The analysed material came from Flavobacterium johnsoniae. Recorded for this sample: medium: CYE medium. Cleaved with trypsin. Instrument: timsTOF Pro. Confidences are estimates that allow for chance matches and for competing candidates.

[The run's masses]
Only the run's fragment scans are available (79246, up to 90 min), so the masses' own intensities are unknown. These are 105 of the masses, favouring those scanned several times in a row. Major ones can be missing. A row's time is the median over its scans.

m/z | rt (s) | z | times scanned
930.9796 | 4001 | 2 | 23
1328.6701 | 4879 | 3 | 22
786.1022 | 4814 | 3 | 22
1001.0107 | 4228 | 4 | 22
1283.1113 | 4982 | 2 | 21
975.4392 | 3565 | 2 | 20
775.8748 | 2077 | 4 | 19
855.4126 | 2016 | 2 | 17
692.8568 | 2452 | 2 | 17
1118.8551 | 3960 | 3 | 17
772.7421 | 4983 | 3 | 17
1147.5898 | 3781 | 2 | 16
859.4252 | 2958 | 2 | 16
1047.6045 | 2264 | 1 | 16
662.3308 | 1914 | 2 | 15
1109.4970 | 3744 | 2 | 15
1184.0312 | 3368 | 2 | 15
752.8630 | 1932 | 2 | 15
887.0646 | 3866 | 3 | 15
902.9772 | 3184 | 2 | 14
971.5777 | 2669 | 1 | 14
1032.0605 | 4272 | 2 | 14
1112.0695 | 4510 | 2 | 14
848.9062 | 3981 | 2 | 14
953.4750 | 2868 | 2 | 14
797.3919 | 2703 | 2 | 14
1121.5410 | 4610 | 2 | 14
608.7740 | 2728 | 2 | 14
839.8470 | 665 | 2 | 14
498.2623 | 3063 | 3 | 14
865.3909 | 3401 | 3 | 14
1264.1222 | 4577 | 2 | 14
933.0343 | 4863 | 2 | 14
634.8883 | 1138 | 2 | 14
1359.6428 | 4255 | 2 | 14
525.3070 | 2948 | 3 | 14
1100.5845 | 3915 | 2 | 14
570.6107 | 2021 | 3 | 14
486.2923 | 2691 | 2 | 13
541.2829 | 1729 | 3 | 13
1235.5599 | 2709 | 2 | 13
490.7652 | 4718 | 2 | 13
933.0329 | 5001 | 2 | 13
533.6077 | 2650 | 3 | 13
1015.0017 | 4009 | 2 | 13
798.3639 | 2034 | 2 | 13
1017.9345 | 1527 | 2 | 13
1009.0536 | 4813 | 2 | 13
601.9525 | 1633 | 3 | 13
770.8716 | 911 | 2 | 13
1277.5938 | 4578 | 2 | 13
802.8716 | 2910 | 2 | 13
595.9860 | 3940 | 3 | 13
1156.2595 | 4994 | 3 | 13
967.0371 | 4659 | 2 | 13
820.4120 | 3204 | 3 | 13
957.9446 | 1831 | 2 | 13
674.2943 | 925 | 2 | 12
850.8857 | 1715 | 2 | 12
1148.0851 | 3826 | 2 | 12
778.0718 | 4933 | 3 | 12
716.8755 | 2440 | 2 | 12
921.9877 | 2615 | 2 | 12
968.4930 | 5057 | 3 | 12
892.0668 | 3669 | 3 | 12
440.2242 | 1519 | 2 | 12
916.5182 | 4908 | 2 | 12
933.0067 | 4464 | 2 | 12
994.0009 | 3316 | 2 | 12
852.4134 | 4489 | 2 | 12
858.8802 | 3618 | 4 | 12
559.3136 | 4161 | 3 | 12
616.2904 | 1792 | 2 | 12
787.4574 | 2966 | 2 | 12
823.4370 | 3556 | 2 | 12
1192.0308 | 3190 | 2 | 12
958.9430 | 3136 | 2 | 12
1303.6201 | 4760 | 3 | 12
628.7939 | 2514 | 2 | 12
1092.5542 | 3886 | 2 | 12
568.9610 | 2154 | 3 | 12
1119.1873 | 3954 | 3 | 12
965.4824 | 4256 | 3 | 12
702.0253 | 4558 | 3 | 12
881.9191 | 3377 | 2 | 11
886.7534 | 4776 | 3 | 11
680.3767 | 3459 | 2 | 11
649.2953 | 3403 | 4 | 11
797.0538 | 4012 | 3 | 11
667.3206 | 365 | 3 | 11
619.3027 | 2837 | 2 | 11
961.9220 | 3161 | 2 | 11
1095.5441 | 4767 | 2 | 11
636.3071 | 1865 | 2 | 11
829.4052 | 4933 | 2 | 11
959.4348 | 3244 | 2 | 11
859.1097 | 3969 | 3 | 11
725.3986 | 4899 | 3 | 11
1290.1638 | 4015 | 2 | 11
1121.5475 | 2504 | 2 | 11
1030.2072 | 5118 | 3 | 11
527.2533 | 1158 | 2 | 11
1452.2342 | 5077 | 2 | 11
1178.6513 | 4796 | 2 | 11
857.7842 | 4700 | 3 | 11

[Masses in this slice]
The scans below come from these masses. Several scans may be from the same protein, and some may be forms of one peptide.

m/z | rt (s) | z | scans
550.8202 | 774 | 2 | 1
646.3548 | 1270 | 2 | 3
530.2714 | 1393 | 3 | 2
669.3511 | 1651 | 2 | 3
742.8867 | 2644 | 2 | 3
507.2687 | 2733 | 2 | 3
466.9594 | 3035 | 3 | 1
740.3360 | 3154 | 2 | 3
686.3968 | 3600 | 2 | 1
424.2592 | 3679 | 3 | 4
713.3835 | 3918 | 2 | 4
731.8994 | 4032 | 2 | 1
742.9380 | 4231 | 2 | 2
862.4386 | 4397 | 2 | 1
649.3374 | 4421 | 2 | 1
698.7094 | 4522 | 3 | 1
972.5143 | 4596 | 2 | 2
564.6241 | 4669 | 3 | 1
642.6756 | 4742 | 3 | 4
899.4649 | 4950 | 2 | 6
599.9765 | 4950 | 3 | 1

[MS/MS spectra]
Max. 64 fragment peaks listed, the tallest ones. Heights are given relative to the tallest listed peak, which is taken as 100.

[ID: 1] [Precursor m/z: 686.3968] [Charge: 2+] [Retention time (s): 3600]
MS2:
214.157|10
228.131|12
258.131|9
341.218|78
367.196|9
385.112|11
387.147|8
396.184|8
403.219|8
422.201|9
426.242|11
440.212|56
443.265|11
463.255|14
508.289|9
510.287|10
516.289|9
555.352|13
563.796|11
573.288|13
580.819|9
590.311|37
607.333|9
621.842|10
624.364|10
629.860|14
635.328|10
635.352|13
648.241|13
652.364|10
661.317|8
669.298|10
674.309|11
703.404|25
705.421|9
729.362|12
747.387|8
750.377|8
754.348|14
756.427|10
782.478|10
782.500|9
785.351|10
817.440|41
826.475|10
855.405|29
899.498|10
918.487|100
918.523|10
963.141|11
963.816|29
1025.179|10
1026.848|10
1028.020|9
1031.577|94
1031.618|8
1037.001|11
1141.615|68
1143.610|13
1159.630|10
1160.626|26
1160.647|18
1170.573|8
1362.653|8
Peptide call: LVQITNLQSIDK
Match probability: 99%
Not ruled out: -
Protein: NTE family protein (SAMN05444388_10988, A0A1M5S1J3)
Fragment matches:
- y8, 918.49
- y9, 1031.58
- b3, 341.22
- y10-H2O, 1141.62
- y7, 817.44
- y5, 590.31
- y6, 703.40
- y11 2+, 629.86
- y5-NH3, 573.29
- b5, 555.35
- y10, 1159.63
- b6-NH3, 652.36
- b7, 782.48
- y9 2+, 516.29

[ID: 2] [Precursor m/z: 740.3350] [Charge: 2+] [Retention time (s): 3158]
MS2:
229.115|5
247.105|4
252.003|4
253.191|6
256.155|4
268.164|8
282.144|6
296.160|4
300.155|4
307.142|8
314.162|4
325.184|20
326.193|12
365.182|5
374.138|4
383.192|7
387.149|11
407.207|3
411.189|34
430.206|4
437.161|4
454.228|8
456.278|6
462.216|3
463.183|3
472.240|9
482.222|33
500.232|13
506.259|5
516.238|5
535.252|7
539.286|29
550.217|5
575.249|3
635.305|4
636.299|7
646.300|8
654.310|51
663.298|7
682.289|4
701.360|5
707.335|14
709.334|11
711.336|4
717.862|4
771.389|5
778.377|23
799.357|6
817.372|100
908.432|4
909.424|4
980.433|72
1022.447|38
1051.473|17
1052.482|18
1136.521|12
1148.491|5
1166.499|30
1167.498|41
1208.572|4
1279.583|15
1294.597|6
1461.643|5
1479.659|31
Peptide call: EAIDAYYDGTFSK
Match probability: 99%
Not ruled out: -
Protein: Predicted collagenase (Porphyromonas type) MEROPS family U32 (Fjoh_0903, A5FLH8)
Fragment matches:
- y7, 817.37
- y8, 980.43
- y6, 654.31
- y10 M+1, 1167.50
- b4-H2O, 411.19
- b5-H2O, 482.22
- precursor, 1479.66
- y10, 1166.50
- y5, 539.29
- y9 M+1, 1052.48
- y9, 1051.47
- y11, 1279.58
- b5, 500.23
- a5, 472.24
- b6, 663.30
- y6-H2O, 636.30
- y7-H2O, 799.36
- y10-H2O, 1148.49
- b3-H2O, 296.16
- a6, 635.31
- AID internal, 300.16
Likely co-fragmented peptide: ALSAIDEAATEVC[Carbamidomethyl]K (2+), giving y2 307.14, b5 456.28, y4 535.25, y6 707.34, b8 771.39, y7 778.38, y9 1022.45

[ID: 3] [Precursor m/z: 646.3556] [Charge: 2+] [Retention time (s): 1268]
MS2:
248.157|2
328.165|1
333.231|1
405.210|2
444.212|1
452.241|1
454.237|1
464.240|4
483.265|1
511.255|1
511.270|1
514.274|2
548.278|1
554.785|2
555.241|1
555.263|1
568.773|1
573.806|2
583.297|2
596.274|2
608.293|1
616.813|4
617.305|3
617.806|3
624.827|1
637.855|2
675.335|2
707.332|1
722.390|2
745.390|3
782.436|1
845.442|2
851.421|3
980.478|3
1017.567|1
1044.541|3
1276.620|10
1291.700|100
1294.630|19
Peptide call: GRAPEYVATVTK
Match probability: 60%
Not ruled out: another sequence or form, probability 40%
Protein: Predicted collagenase (Porphyromonas type) MEROPS family U32 (Fjoh_0903, A5FLH8), if the peptide is right
Fragment matches:
- precursor, 1291.70
- b9-H2O 2+, 464.24
- b10, 1044.54
- b10-NH3 2+, 514.27
- y2, 248.16
- b5, 511.26
- a5, 483.27

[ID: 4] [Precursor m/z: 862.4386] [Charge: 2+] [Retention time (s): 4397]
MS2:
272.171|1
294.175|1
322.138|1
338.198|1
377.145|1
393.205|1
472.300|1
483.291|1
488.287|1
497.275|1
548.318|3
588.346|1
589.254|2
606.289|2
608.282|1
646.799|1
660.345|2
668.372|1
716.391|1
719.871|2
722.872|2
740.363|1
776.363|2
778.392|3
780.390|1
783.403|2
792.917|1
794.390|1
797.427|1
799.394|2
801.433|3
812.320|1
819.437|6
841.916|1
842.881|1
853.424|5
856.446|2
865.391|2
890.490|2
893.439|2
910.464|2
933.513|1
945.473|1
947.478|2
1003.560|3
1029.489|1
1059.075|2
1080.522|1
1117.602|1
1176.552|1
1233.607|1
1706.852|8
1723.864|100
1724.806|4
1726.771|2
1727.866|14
Peptide call: KTNFDDLINDYIPR
Match probability: 90%
Not ruled out: -
Protein: NTE family protein (SAMN05444388_10988, A0A1M5S1J3)
Fragment matches:
- precursor, 1723.86
- precursor-H2O 2+, 853.42
- y8, 1003.56
- y4, 548.32
- b5, 606.29
- b5-NH3, 589.25
- b8, 947.48
- y2, 272.17
- b10, 1176.55
- y10, 1233.61

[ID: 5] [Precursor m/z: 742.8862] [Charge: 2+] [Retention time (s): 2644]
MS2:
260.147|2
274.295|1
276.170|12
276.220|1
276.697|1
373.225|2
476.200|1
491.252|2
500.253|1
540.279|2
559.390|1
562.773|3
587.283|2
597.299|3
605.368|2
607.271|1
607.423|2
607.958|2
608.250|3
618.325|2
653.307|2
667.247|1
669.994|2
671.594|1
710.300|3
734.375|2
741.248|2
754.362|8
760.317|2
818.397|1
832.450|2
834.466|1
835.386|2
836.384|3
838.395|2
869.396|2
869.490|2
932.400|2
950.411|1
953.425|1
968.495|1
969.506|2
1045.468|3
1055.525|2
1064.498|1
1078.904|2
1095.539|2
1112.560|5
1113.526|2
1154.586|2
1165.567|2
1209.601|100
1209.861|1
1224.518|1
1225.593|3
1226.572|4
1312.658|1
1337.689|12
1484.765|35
Peptide call: FKPGSTITYDDLK
Match probability: 99%
Not ruled out: -
Protein: NTE family protein (SAMN05444388_10988, A0A1M5S1J3)
Fragment matches:
- y11, 1209.60
- precursor, 1484.77
- y12, 1337.69
- b2, 276.17
- y6, 754.36
- y10, 1112.56
- b11, 1225.59
- b3, 373.23
- b8, 832.45
- y10-NH3, 1095.54
- y5, 653.31
- precursor-NH3 2+, 734.38
- b6, 618.33
- y9, 1055.53
- b5-NH3, 500.25
- y8, 968.50

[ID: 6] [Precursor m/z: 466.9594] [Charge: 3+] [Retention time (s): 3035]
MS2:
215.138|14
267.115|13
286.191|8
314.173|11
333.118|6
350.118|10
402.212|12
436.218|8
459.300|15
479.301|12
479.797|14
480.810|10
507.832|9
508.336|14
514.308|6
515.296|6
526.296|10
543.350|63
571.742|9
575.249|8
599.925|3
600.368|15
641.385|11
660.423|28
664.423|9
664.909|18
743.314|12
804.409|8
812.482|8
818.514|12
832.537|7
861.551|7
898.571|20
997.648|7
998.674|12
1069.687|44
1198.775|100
Peptide call: AELAVVRPLFRK
Match probability: 90%
Not ruled out: -
Protein: NTE family protein (SAMN05444388_10988, A0A1M5S1J3)
Fragment matches:
- y10, 1198.78
- y9 2+, 543.35
- y5, 660.42
- y7-NH3, 898.57
- b3, 314.17
- y11 2+, 664.42
- y8 2+, 507.83
- y2-NH3, 286.19
- y8-NH3, 997.65

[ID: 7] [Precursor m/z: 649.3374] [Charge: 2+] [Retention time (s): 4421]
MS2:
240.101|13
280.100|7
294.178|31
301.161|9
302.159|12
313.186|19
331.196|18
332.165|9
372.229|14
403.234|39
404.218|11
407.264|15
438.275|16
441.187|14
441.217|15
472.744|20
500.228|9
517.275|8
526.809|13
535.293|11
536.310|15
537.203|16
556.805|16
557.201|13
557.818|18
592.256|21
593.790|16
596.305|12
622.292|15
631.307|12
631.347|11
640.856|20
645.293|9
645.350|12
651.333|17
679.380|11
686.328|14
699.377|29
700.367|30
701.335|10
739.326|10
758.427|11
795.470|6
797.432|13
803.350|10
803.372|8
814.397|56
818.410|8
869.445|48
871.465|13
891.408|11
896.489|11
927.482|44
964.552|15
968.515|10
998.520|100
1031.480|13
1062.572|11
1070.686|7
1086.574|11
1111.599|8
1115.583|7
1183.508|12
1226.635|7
Peptide call: ADIALDYEIFK
Match probability: 99%
Not ruled out: -
Protein: NTE family protein (SAMN05444388_10988, A0A1M5S1J3)
Fragment matches:
- y8, 998.52
- y6, 814.40
- y7, 927.48
- y2, 294.18
- y5, 699.38
- y4, 536.31
- y3, 407.26
- b8, 891.41
- y9, 1111.60
- y10, 1226.64

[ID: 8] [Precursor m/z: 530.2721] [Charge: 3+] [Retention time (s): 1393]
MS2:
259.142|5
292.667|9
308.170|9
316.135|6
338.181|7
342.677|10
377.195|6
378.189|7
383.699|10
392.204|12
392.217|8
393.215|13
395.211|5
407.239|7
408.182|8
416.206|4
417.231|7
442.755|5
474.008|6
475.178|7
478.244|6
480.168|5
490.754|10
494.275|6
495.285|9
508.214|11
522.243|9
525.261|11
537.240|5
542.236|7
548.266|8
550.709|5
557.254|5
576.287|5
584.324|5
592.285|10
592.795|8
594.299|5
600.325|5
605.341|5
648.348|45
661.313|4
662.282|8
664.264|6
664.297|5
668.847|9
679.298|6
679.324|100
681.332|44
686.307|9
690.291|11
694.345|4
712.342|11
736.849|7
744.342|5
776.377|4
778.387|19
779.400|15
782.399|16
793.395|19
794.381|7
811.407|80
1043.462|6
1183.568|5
Peptide call: VGLHSPGYVSNTTEK
Match probability: 99%
Not ruled out: -
Protein: Probable oxidoreductase, LLM family (SAMN05444388_104266, A0A1M6UST1)
Fragment matches:
- y6, 679.32
- b8, 811.41
- b7, 648.35
- b8-H2O, 793.40
- y7, 778.39
- y5, 592.29
- GLH internal, 308.17
- y10 2+, 548.27
- y14-NH3 2+, 736.85
- b4, 407.24
- LHS internal, 338.18
- y4, 478.24
- b5, 494.28
- y6-H2O, 661.31

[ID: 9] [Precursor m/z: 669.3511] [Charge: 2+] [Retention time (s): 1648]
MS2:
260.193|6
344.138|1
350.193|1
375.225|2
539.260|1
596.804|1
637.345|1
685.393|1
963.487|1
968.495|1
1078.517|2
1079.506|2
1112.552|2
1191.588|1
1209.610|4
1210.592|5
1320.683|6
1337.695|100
Relative to scan 5, this peptide measures about 147.07 Da lighter. Recurring here: that scan's y8, y10 and y11. Moved by the same mass: scan 5's b8 to 685.39 (b7 here), b11 to 1078.52 (b10 here).
Peptide call: KPGSTITYDDLK
Match probability: 99%
Not ruled out: -
Protein: NTE family protein (SAMN05444388_10988, A0A1M5S1J3)
Fragment matches:
- precursor, 1337.70
- y2, 260.19
- y11, 1209.61
- b10, 1078.52
- y10, 1112.55
- y3, 375.23
- b9, 963.49
- b7, 685.39
- b11, 1191.59
- y8, 968.50

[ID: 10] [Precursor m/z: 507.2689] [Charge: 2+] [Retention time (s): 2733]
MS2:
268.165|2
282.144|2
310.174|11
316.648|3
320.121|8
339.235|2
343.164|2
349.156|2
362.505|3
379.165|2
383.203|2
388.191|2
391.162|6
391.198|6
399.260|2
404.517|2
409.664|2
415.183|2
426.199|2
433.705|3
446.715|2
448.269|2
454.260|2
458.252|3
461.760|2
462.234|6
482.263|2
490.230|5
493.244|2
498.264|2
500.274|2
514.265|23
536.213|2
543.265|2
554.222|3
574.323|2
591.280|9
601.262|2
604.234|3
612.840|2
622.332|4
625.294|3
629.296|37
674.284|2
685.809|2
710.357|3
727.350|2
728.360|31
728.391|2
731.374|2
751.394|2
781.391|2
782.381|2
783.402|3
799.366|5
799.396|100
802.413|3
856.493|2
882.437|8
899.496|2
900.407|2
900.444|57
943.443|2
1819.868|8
Peptide call: LTAVDGFYK
Match probability: 99%
Not ruled out: -
Protein: DUF4197 domain-containing protein (SAMN05444388_10568, A0A1M5NN67)
Fragment matches:
- y7, 799.40
- y8, 900.44
- y5, 629.30
- y6, 728.36
- y4, 514.27
- y2, 310.17
- y8-H2O, 882.44
- DGF internal, 320.12
- y7-H2O 2+, 391.20
- y7-H2O, 781.39
- precursor-H2O 2+, 498.26
- b3-H2O, 268.17
- b5, 500.27
- b5-H2O, 482.26

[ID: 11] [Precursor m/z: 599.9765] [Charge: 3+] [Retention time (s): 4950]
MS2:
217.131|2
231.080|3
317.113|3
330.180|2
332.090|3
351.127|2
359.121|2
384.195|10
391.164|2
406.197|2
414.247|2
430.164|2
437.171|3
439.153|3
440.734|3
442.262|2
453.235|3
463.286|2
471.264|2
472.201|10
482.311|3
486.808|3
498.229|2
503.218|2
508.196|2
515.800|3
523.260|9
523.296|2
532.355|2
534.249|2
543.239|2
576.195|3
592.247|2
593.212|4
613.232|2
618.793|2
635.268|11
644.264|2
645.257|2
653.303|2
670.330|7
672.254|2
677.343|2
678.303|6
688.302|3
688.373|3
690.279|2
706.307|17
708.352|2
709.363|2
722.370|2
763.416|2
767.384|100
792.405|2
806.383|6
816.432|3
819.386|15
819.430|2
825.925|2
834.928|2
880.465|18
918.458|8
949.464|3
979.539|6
Peptide call: NDELYAIVLPFSNFR
Match probability: 99%
Not ruled out: -
Protein: NTE family protein (SAMN05444388_10988, A0A1M5S1J3)
Fragment matches:
- y6, 767.38
- y7, 880.47
- b6, 706.31
- b7, 819.39
- b5, 635.27
- b4, 472.20
- y6 2+, 384.20
- y4, 523.26
- b8, 918.46
- y5, 670.33
- y8, 979.54
- y7 2+, 440.73
- b6-H2O, 688.30
- b3, 359.12
- y5-NH3, 653.30
- ELY internal, 406.20

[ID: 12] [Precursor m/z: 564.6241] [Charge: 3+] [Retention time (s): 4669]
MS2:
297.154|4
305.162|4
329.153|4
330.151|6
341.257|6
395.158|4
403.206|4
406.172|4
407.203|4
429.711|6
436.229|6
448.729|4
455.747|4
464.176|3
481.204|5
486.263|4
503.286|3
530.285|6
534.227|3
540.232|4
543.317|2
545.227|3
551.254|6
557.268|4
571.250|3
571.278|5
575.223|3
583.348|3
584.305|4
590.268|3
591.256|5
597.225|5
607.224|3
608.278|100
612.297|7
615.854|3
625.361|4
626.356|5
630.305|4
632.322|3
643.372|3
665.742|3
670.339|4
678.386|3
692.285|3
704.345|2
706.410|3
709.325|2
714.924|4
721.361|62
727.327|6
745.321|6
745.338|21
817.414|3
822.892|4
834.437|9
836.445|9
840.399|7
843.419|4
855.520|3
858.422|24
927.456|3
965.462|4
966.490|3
Peptide call: NDVTSLDIILGDNFR
Match probability: 99%
Not ruled out: -
Protein: NTE family protein (SAMN05444388_10988, A0A1M5S1J3)
Fragment matches:
- y5, 608.28
- y6, 721.36
- b8, 858.42
- b7, 745.34
- y7, 834.44
- b8-H2O, 840.40
- b6-H2O, 612.30
- y3, 436.23
- b7-H2O, 727.33
- y4, 551.25
- y5-NH3, 591.26
- b6, 630.31
- y2-NH3, 305.16
- y4-NH3, 534.23
- y7-NH3, 817.41
- y5-H2O, 590.27
- y6-NH3, 704.35

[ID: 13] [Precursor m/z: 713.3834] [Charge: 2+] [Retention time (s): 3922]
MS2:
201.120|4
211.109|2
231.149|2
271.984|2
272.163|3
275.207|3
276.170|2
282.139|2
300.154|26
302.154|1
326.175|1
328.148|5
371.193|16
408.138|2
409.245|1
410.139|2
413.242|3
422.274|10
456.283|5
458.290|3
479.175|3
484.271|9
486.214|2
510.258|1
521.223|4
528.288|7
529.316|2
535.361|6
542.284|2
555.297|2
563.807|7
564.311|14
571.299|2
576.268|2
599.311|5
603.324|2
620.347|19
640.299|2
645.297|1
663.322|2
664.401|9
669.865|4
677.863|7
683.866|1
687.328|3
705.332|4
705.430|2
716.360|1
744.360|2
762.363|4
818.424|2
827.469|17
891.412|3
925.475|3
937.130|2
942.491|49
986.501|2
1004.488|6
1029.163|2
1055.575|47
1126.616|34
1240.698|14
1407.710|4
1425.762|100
Relative to scan 7, the neutral mass is about 128.09 Da heavier. Recurring here: scan 7's b8. Shifted by that mass: scan 7's y2 to 422.27 (y3 here), y3 to 535.36 (y4 here), y4 to 664.40 (y5 here), y5 to 827.47 (y6 here), y6 to 942.49 (y7 here).
Peptide call: ADIALDYEIFKK
Match probability: 99%
Not ruled out: -
Protein: NTE family protein (SAMN05444388_10988, A0A1M5S1J3)
Fragment matches:
- precursor, 1425.76
- y7, 942.49
- y8, 1055.58
- y9, 1126.62
- b3, 300.15
- y10 2+, 620.35
- y6, 827.47
- b4, 371.19
- y3, 422.27
- y5, 664.40
- b5, 484.27
- y8 2+, 528.29
- y9 2+, 563.81
- y11 2+, 677.86
- y4, 535.36
- b9, 1004.49
- a5, 456.28
- b6, 599.31
- LDYE internal, 521.22
- b7, 762.36
- a3, 272.16
- b8, 891.41
- y2, 275.21
- y7-NH3, 925.48
- y9-NH3 2+, 555.30
- DYE internal, 408.14
- FK internal, 276.17
- b7-H2O, 744.36

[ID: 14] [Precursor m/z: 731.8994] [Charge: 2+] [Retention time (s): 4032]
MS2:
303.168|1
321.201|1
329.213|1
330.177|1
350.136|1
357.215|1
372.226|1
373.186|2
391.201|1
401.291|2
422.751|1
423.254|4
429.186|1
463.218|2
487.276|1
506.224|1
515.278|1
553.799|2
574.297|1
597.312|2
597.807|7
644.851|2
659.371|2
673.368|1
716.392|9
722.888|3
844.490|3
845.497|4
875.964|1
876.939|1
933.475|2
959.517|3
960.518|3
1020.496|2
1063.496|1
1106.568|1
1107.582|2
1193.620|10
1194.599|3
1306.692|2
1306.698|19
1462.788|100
Peptide call: GVISFDKGEEIIR
Match probability: 99%
Not ruled out: -
Protein: NTE family protein (SAMN05444388_10988, A0A1M5S1J3)
Fragment matches:
- precursor, 1462.79
- y11, 1306.70
- y10, 1193.62
- y6, 716.39
- y7, 844.49
- y8 M+1, 960.52
- precursor-H2O 2+, 722.89
- y8, 959.52
- y5, 659.37
- ISFD internal, 463.22
- y9 2+, 553.80
- b9, 933.48
- y10 2+, 597.31
- b12 2+, 644.85
- y3, 401.29
- y7 2+, 422.75
- y9, 1106.57
- b4, 357.22
- SFD internal, 350.14
- FDK internal, 391.20

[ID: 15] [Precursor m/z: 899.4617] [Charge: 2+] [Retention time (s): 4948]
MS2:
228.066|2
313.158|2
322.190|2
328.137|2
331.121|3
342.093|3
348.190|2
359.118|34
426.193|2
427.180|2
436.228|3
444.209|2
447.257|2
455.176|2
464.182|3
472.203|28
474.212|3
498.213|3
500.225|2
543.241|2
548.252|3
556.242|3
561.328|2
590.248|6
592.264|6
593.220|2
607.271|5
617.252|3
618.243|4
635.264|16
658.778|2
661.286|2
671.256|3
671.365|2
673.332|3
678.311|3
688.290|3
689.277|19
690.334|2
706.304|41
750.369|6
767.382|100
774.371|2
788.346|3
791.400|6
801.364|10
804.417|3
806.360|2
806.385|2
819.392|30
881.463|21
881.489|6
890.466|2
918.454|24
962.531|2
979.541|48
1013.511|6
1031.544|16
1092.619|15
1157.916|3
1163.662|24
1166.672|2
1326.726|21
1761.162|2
Same neutral mass as scan 11, in a different charge state and at about the same time. Shared peaks include that scan's b3, b4, b5, b6, b7, b8, y6 and y8.
Peptide call: NDELYAIVLPFSNFR
Match probability: 99%
Not ruled out: -
Protein: NTE family protein (SAMN05444388_10988, A0A1M5S1J3)
Fragment matches:
- y6, 767.38
- y8, 979.54
- b6, 706.30
- b3, 359.12
- b7, 819.39
- b4, 472.20
- b8, 918.45
- y10, 1163.66
- y11, 1326.73
- b6-NH3, 689.28
- b5, 635.26
- b9, 1031.54
- y9, 1092.62
- b7-H2O, 801.36
- y6-NH3, 750.37
- b9-H2O, 1013.51
- a5, 607.27
- b5-NH3, 618.24
- a3, 331.12
- b5-H2O, 617.25
- b3-NH3, 342.09
- y3, 436.23
- a6, 678.31
- b6-H2O, 688.29
- b4-NH3, 455.18
- precursor-H2O 2+, 890.47
- LYA internal, 348.19
- y2, 322.19
- a4, 444.21
- YAIV internal, 447.26

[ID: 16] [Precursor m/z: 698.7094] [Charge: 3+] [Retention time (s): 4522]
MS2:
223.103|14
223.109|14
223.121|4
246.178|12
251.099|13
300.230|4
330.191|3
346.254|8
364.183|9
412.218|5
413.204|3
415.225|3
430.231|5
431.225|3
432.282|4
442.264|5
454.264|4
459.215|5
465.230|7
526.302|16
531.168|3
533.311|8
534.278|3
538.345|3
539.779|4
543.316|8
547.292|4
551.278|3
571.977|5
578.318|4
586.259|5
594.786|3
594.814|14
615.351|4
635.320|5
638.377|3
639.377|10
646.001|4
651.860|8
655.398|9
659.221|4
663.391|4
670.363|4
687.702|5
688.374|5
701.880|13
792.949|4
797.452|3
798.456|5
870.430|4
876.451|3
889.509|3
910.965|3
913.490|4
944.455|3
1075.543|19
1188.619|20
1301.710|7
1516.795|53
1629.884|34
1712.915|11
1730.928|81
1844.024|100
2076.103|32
Peptide call: SYLTLNTIIYDHDLSVVK
Match probability: 99%
Not ruled out: -
Protein: Predicted collagenase (Porphyromonas type) MEROPS family U32 (Fjoh_0903, A5FLH8)
Fragment matches:
- y16, 1844.02
- y15, 1730.93
- y13, 1516.80
- y14, 1629.88
- y10, 1188.62
- y9, 1075.54
- a2, 223.11
- y10 2+, 594.81
- b2, 251.10
- y12 2+, 701.88
- y2, 246.18
- y15-H2O, 1712.92
- b3, 364.18
- b4, 465.23
- y11, 1301.71
- TLNT internal, 430.23
- LTLN internal, 442.26
- y16-H2O 2+, 913.49
- b5, 578.32
- y4, 432.28
- y7, 797.45

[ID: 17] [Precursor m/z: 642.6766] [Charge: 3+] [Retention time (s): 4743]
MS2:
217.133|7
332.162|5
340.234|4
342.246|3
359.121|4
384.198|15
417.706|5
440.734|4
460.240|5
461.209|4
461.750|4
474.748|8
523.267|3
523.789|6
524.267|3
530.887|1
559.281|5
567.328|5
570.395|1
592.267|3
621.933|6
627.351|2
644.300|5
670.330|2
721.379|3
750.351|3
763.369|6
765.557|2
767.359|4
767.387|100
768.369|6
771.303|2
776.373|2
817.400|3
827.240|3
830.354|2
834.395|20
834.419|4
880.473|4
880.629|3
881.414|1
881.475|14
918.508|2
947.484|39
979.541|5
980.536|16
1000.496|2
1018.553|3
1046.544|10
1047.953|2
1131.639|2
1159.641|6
Relative to scan 15, the neutral mass is about 128.10 Da heavier. The peaks in common include scan 15's y6 and y8. Shifted by that mass: scan 15's b5 to 763.37 (b6 here), b6 to 834.40 (b7 here), b7 to 947.48 (b8 here), b8 to 1046.54 (b9 here), b9 to 1159.64 (b10 here).
Peptide call: KNDELYAIVLPFSNFR
Match probability: 90%
Not ruled out: -
Protein: NTE family protein (SAMN05444388_10988, A0A1M5S1J3)
Fragment matches:
- y6, 767.39
- b8, 947.48
- b7, 834.40
- y6 2+, 384.20
- b9, 1046.54
- b6, 763.37
- b10, 1159.64
- b9 2+, 523.79
- b7 2+, 417.71
- y8, 979.54
- PFS internal, 332.16
- NDE internal, 359.12
- y7 2+, 440.73
- y7, 880.47
- y6-NH3, 750.35
- y4, 523.27
- y5, 670.33
- a10, 1131.64

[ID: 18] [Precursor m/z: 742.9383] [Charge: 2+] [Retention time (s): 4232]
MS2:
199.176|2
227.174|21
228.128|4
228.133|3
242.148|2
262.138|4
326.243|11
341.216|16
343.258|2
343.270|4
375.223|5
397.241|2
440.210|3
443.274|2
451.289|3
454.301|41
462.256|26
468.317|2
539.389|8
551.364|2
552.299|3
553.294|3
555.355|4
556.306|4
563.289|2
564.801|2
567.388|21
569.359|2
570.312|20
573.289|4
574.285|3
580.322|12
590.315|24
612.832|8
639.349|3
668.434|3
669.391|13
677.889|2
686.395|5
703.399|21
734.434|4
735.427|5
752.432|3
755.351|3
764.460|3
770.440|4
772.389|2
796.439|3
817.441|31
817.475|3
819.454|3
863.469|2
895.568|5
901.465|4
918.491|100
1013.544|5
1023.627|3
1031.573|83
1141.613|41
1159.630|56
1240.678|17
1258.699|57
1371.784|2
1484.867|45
Relative to scan 1, this peptide measures about 113.08 Da heavier. The peaks in common include scan 1's y5, y6, y7, y8, y9 and y10. Moved by the same mass, divided by the ion's charge: that scan's b3 to 454.30 (b4 here), b5 to 668.43 (b6 here), b7 to 895.57 (b8 here), y11 2+ to 686.40 (y12 2+ here).
Peptide call: ILVQITNLQSIDK
Match probability: 99%
Not ruled out: -
Protein: NTE family protein (SAMN05444388_10988, A0A1M5S1J3)
Fragment matches:
- y8, 918.49
- y9, 1031.57
- y11, 1258.70
- y10, 1159.63
- precursor, 1484.87
- b4, 454.30
- y10-H2O, 1141.61
- y7, 817.44
- y4, 462.26
- y5, 590.32
- b2, 227.17
- b5, 567.39
- y6, 703.40
- y11-H2O, 1240.68
- LVQ internal, 341.22
- y10 2+, 580.32
- b3, 326.24
- a5, 539.39
- y12 2+, 686.40
- y3, 375.22
- b8, 895.57
- y2, 262.14
- y8-NH3, 901.47
- y5-NH3, 573.29
- b9, 1023.63
- b6, 668.43
- VQ internal, 228.13
- b7-H2O, 764.46
- QI internal, 242.15
- y12, 1371.78

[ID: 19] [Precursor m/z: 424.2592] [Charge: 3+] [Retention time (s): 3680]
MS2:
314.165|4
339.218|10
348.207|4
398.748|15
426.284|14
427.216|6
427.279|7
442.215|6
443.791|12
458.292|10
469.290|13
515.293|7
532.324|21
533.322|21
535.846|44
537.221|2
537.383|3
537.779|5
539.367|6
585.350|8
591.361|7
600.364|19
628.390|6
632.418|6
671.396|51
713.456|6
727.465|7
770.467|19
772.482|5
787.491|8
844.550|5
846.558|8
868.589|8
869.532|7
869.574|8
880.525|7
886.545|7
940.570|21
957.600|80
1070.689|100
Compared with scan 6, the neutral mass is about 128.10 Da lighter. Shifted by that mass, divided by the ion's charge: scan 6's y5 to 532.32 (y4 here), y8 2+ to 443.79 (y7 2+ here), y10 to 1070.69 (y9 here), y11 2+ to 600.36 (y10 2+ here).
Peptide call: AELAVVRPLFR
Match probability: 99%
Not ruled out: -
Protein: NTE family protein (SAMN05444388_10988, A0A1M5S1J3)
Fragment matches:
- y9, 1070.69
- y8, 957.60
- y5-NH3, 671.40
- y9 2+, 535.85
- y4, 532.32
- y8-NH3, 940.57
- y6-NH3, 770.47
- y10 2+, 600.36
- AVVR internal, 426.28
- y7 2+, 443.79
- y6, 787.49
- y7-NH3, 869.53
- y7, 886.55
- y4-NH3, 515.29
- y10-H2O 2+, 591.36

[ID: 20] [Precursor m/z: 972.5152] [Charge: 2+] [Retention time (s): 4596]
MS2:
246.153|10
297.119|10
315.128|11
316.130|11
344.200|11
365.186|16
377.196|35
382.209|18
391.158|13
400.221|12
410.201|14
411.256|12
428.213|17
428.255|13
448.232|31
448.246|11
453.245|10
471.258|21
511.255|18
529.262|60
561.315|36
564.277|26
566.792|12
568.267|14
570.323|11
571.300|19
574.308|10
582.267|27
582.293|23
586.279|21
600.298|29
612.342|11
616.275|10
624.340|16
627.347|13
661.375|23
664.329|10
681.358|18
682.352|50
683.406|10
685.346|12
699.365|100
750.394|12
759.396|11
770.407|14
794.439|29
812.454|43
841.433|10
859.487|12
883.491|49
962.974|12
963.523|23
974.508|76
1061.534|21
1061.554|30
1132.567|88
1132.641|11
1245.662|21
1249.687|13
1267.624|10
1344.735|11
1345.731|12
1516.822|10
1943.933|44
Peptide call: EANITAVIASDQAVIAMAR
Match probability: 99%
Not ruled out: -
Protein: Predicted collagenase (Porphyromonas type) MEROPS family U32 (Fjoh_0903, A5FLH8)
Fragment matches:
- b7, 699.37
- y11, 1132.57
- y9, 974.51
- b5, 529.26
- b7-NH3, 682.35
- b9, 883.49
- b8, 812.45
- y5, 561.32
- y3, 377.20
- y4, 448.23
- b6, 600.30
- b8-H2O, 794.44
- b6-H2O, 582.29
- precursor-H2O 2+, 963.52
- y12, 1245.66
- y10, 1061.53
- b5-H2O, 511.26
- b7-H2O, 681.36
- b4, 428.21
- b4-H2O, 410.20
- y11 2+, 566.79
- a4, 400.22
- y15-NH3 2+, 750.39
- y8, 859.49
- y13 M+1, 1345.73
- y13, 1344.74
- b3, 315.13
- b3-H2O, 297.12
- b13-NH3, 1267.62
- y2, 246.15
- y15, 1516.82

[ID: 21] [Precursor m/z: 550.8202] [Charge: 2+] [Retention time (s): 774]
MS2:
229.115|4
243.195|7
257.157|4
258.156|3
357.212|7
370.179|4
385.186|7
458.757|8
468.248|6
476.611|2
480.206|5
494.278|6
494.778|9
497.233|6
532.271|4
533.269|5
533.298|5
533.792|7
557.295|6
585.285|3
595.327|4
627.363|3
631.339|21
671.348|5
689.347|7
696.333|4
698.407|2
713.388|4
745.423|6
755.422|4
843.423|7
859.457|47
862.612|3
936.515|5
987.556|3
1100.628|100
Peptide call: IKDIVEQQK
Match probability: 99%
Not ruled out: -
Protein: Hydrogen peroxide-inducible genes activator (BKM63_23115, A0A1J7C1Z7)
Fragment matches:
- precursor, 1100.63
- y7, 859.46
- y5, 631.34
- b3, 357.21
- y8 2+, 494.28
- b8-H2O, 936.52
- y4, 532.27
- y8, 987.56
- b6, 698.41

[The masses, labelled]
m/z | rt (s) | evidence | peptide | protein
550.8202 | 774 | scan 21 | IKDIVEQQK | Hydrogen peroxide-inducible genes activator (A0A1J7C1Z7)
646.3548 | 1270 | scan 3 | GRAPEYVATVTK (uncertain) | Predicted collagenase (Porphyromonas type) MEROPS family U32 (A5FLH8), if the peptide is right
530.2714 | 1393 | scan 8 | VGLHSPGYVSNTTEK | Probable oxidoreductase, LLM family (A0A1M6UST1)
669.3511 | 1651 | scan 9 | KPGSTITYDDLK | NTE family protein (A0A1M5S1J3)
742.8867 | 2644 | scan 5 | FKPGSTITYDDLK | NTE family protein (A0A1M5S1J3)
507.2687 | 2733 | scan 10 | LTAVDGFYK | DUF4197 domain-containing protein (A0A1M5NN67)
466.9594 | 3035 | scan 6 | AELAVVRPLFRK | NTE family protein (A0A1M5S1J3)
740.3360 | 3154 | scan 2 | EAIDAYYDGTFSK | Predicted collagenase (Porphyromonas type) MEROPS family U32 (A5FLH8)
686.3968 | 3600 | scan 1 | LVQITNLQSIDK | NTE family protein (A0A1M5S1J3)
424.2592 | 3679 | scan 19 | AELAVVRPLFR | NTE family protein (A0A1M5S1J3)
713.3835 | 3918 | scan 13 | ADIALDYEIFKK | NTE family protein (A0A1M5S1J3)
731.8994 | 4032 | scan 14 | GVISFDKGEEIIR | NTE family protein (A0A1M5S1J3)
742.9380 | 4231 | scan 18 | ILVQITNLQSIDK | NTE family protein (A0A1M5S1J3)
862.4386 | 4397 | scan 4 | KTNFDDLINDYIPR | NTE family protein (A0A1M5S1J3)
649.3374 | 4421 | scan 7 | ADIALDYEIFK | NTE family protein (A0A1M5S1J3)
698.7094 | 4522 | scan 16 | SYLTLNTIIYDHDLSVVK | Predicted collagenase (Porphyromonas type) MEROPS family U32 (A5FLH8)
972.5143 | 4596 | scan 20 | EANITAVIASDQAVIAMAR | Predicted collagenase (Porphyromonas type) MEROPS family U32 (A5FLH8)
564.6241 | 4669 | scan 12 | NDVTSLDIILGDNFR | NTE family protein (A0A1M5S1J3)
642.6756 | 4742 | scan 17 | KNDELYAIVLPFSNFR | NTE family protein (A0A1M5S1J3)
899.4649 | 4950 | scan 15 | NDELYAIVLPFSNFR | NTE family protein (A0A1M5S1J3)
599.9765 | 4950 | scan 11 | NDELYAIVLPFSNFR | NTE family protein (A0A1M5S1J3)

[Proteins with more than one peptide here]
- Scans 1, 4, 5, 6, 7, 9, 11, 12, 13, 14, 15, 17, 18 and 19: 13 peptides of NTE family protein (SAMN05444388_10988, A0A1M5S1J3). These scans cover residues 113-126, 135-150, 274-286, 306-318, 377-389, 457-471, 616-627 and 682-693 of its 760 residues.
- Scans 2, 16 and 20: 3 peptides of Predicted collagenase (Porphyromonas type) MEROPS family U32 (Fjoh_0903, A5FLH8). These scans cover residues 66-83, 91-109 and 274-286 of its 413 residues. Scan 3 may belong here too.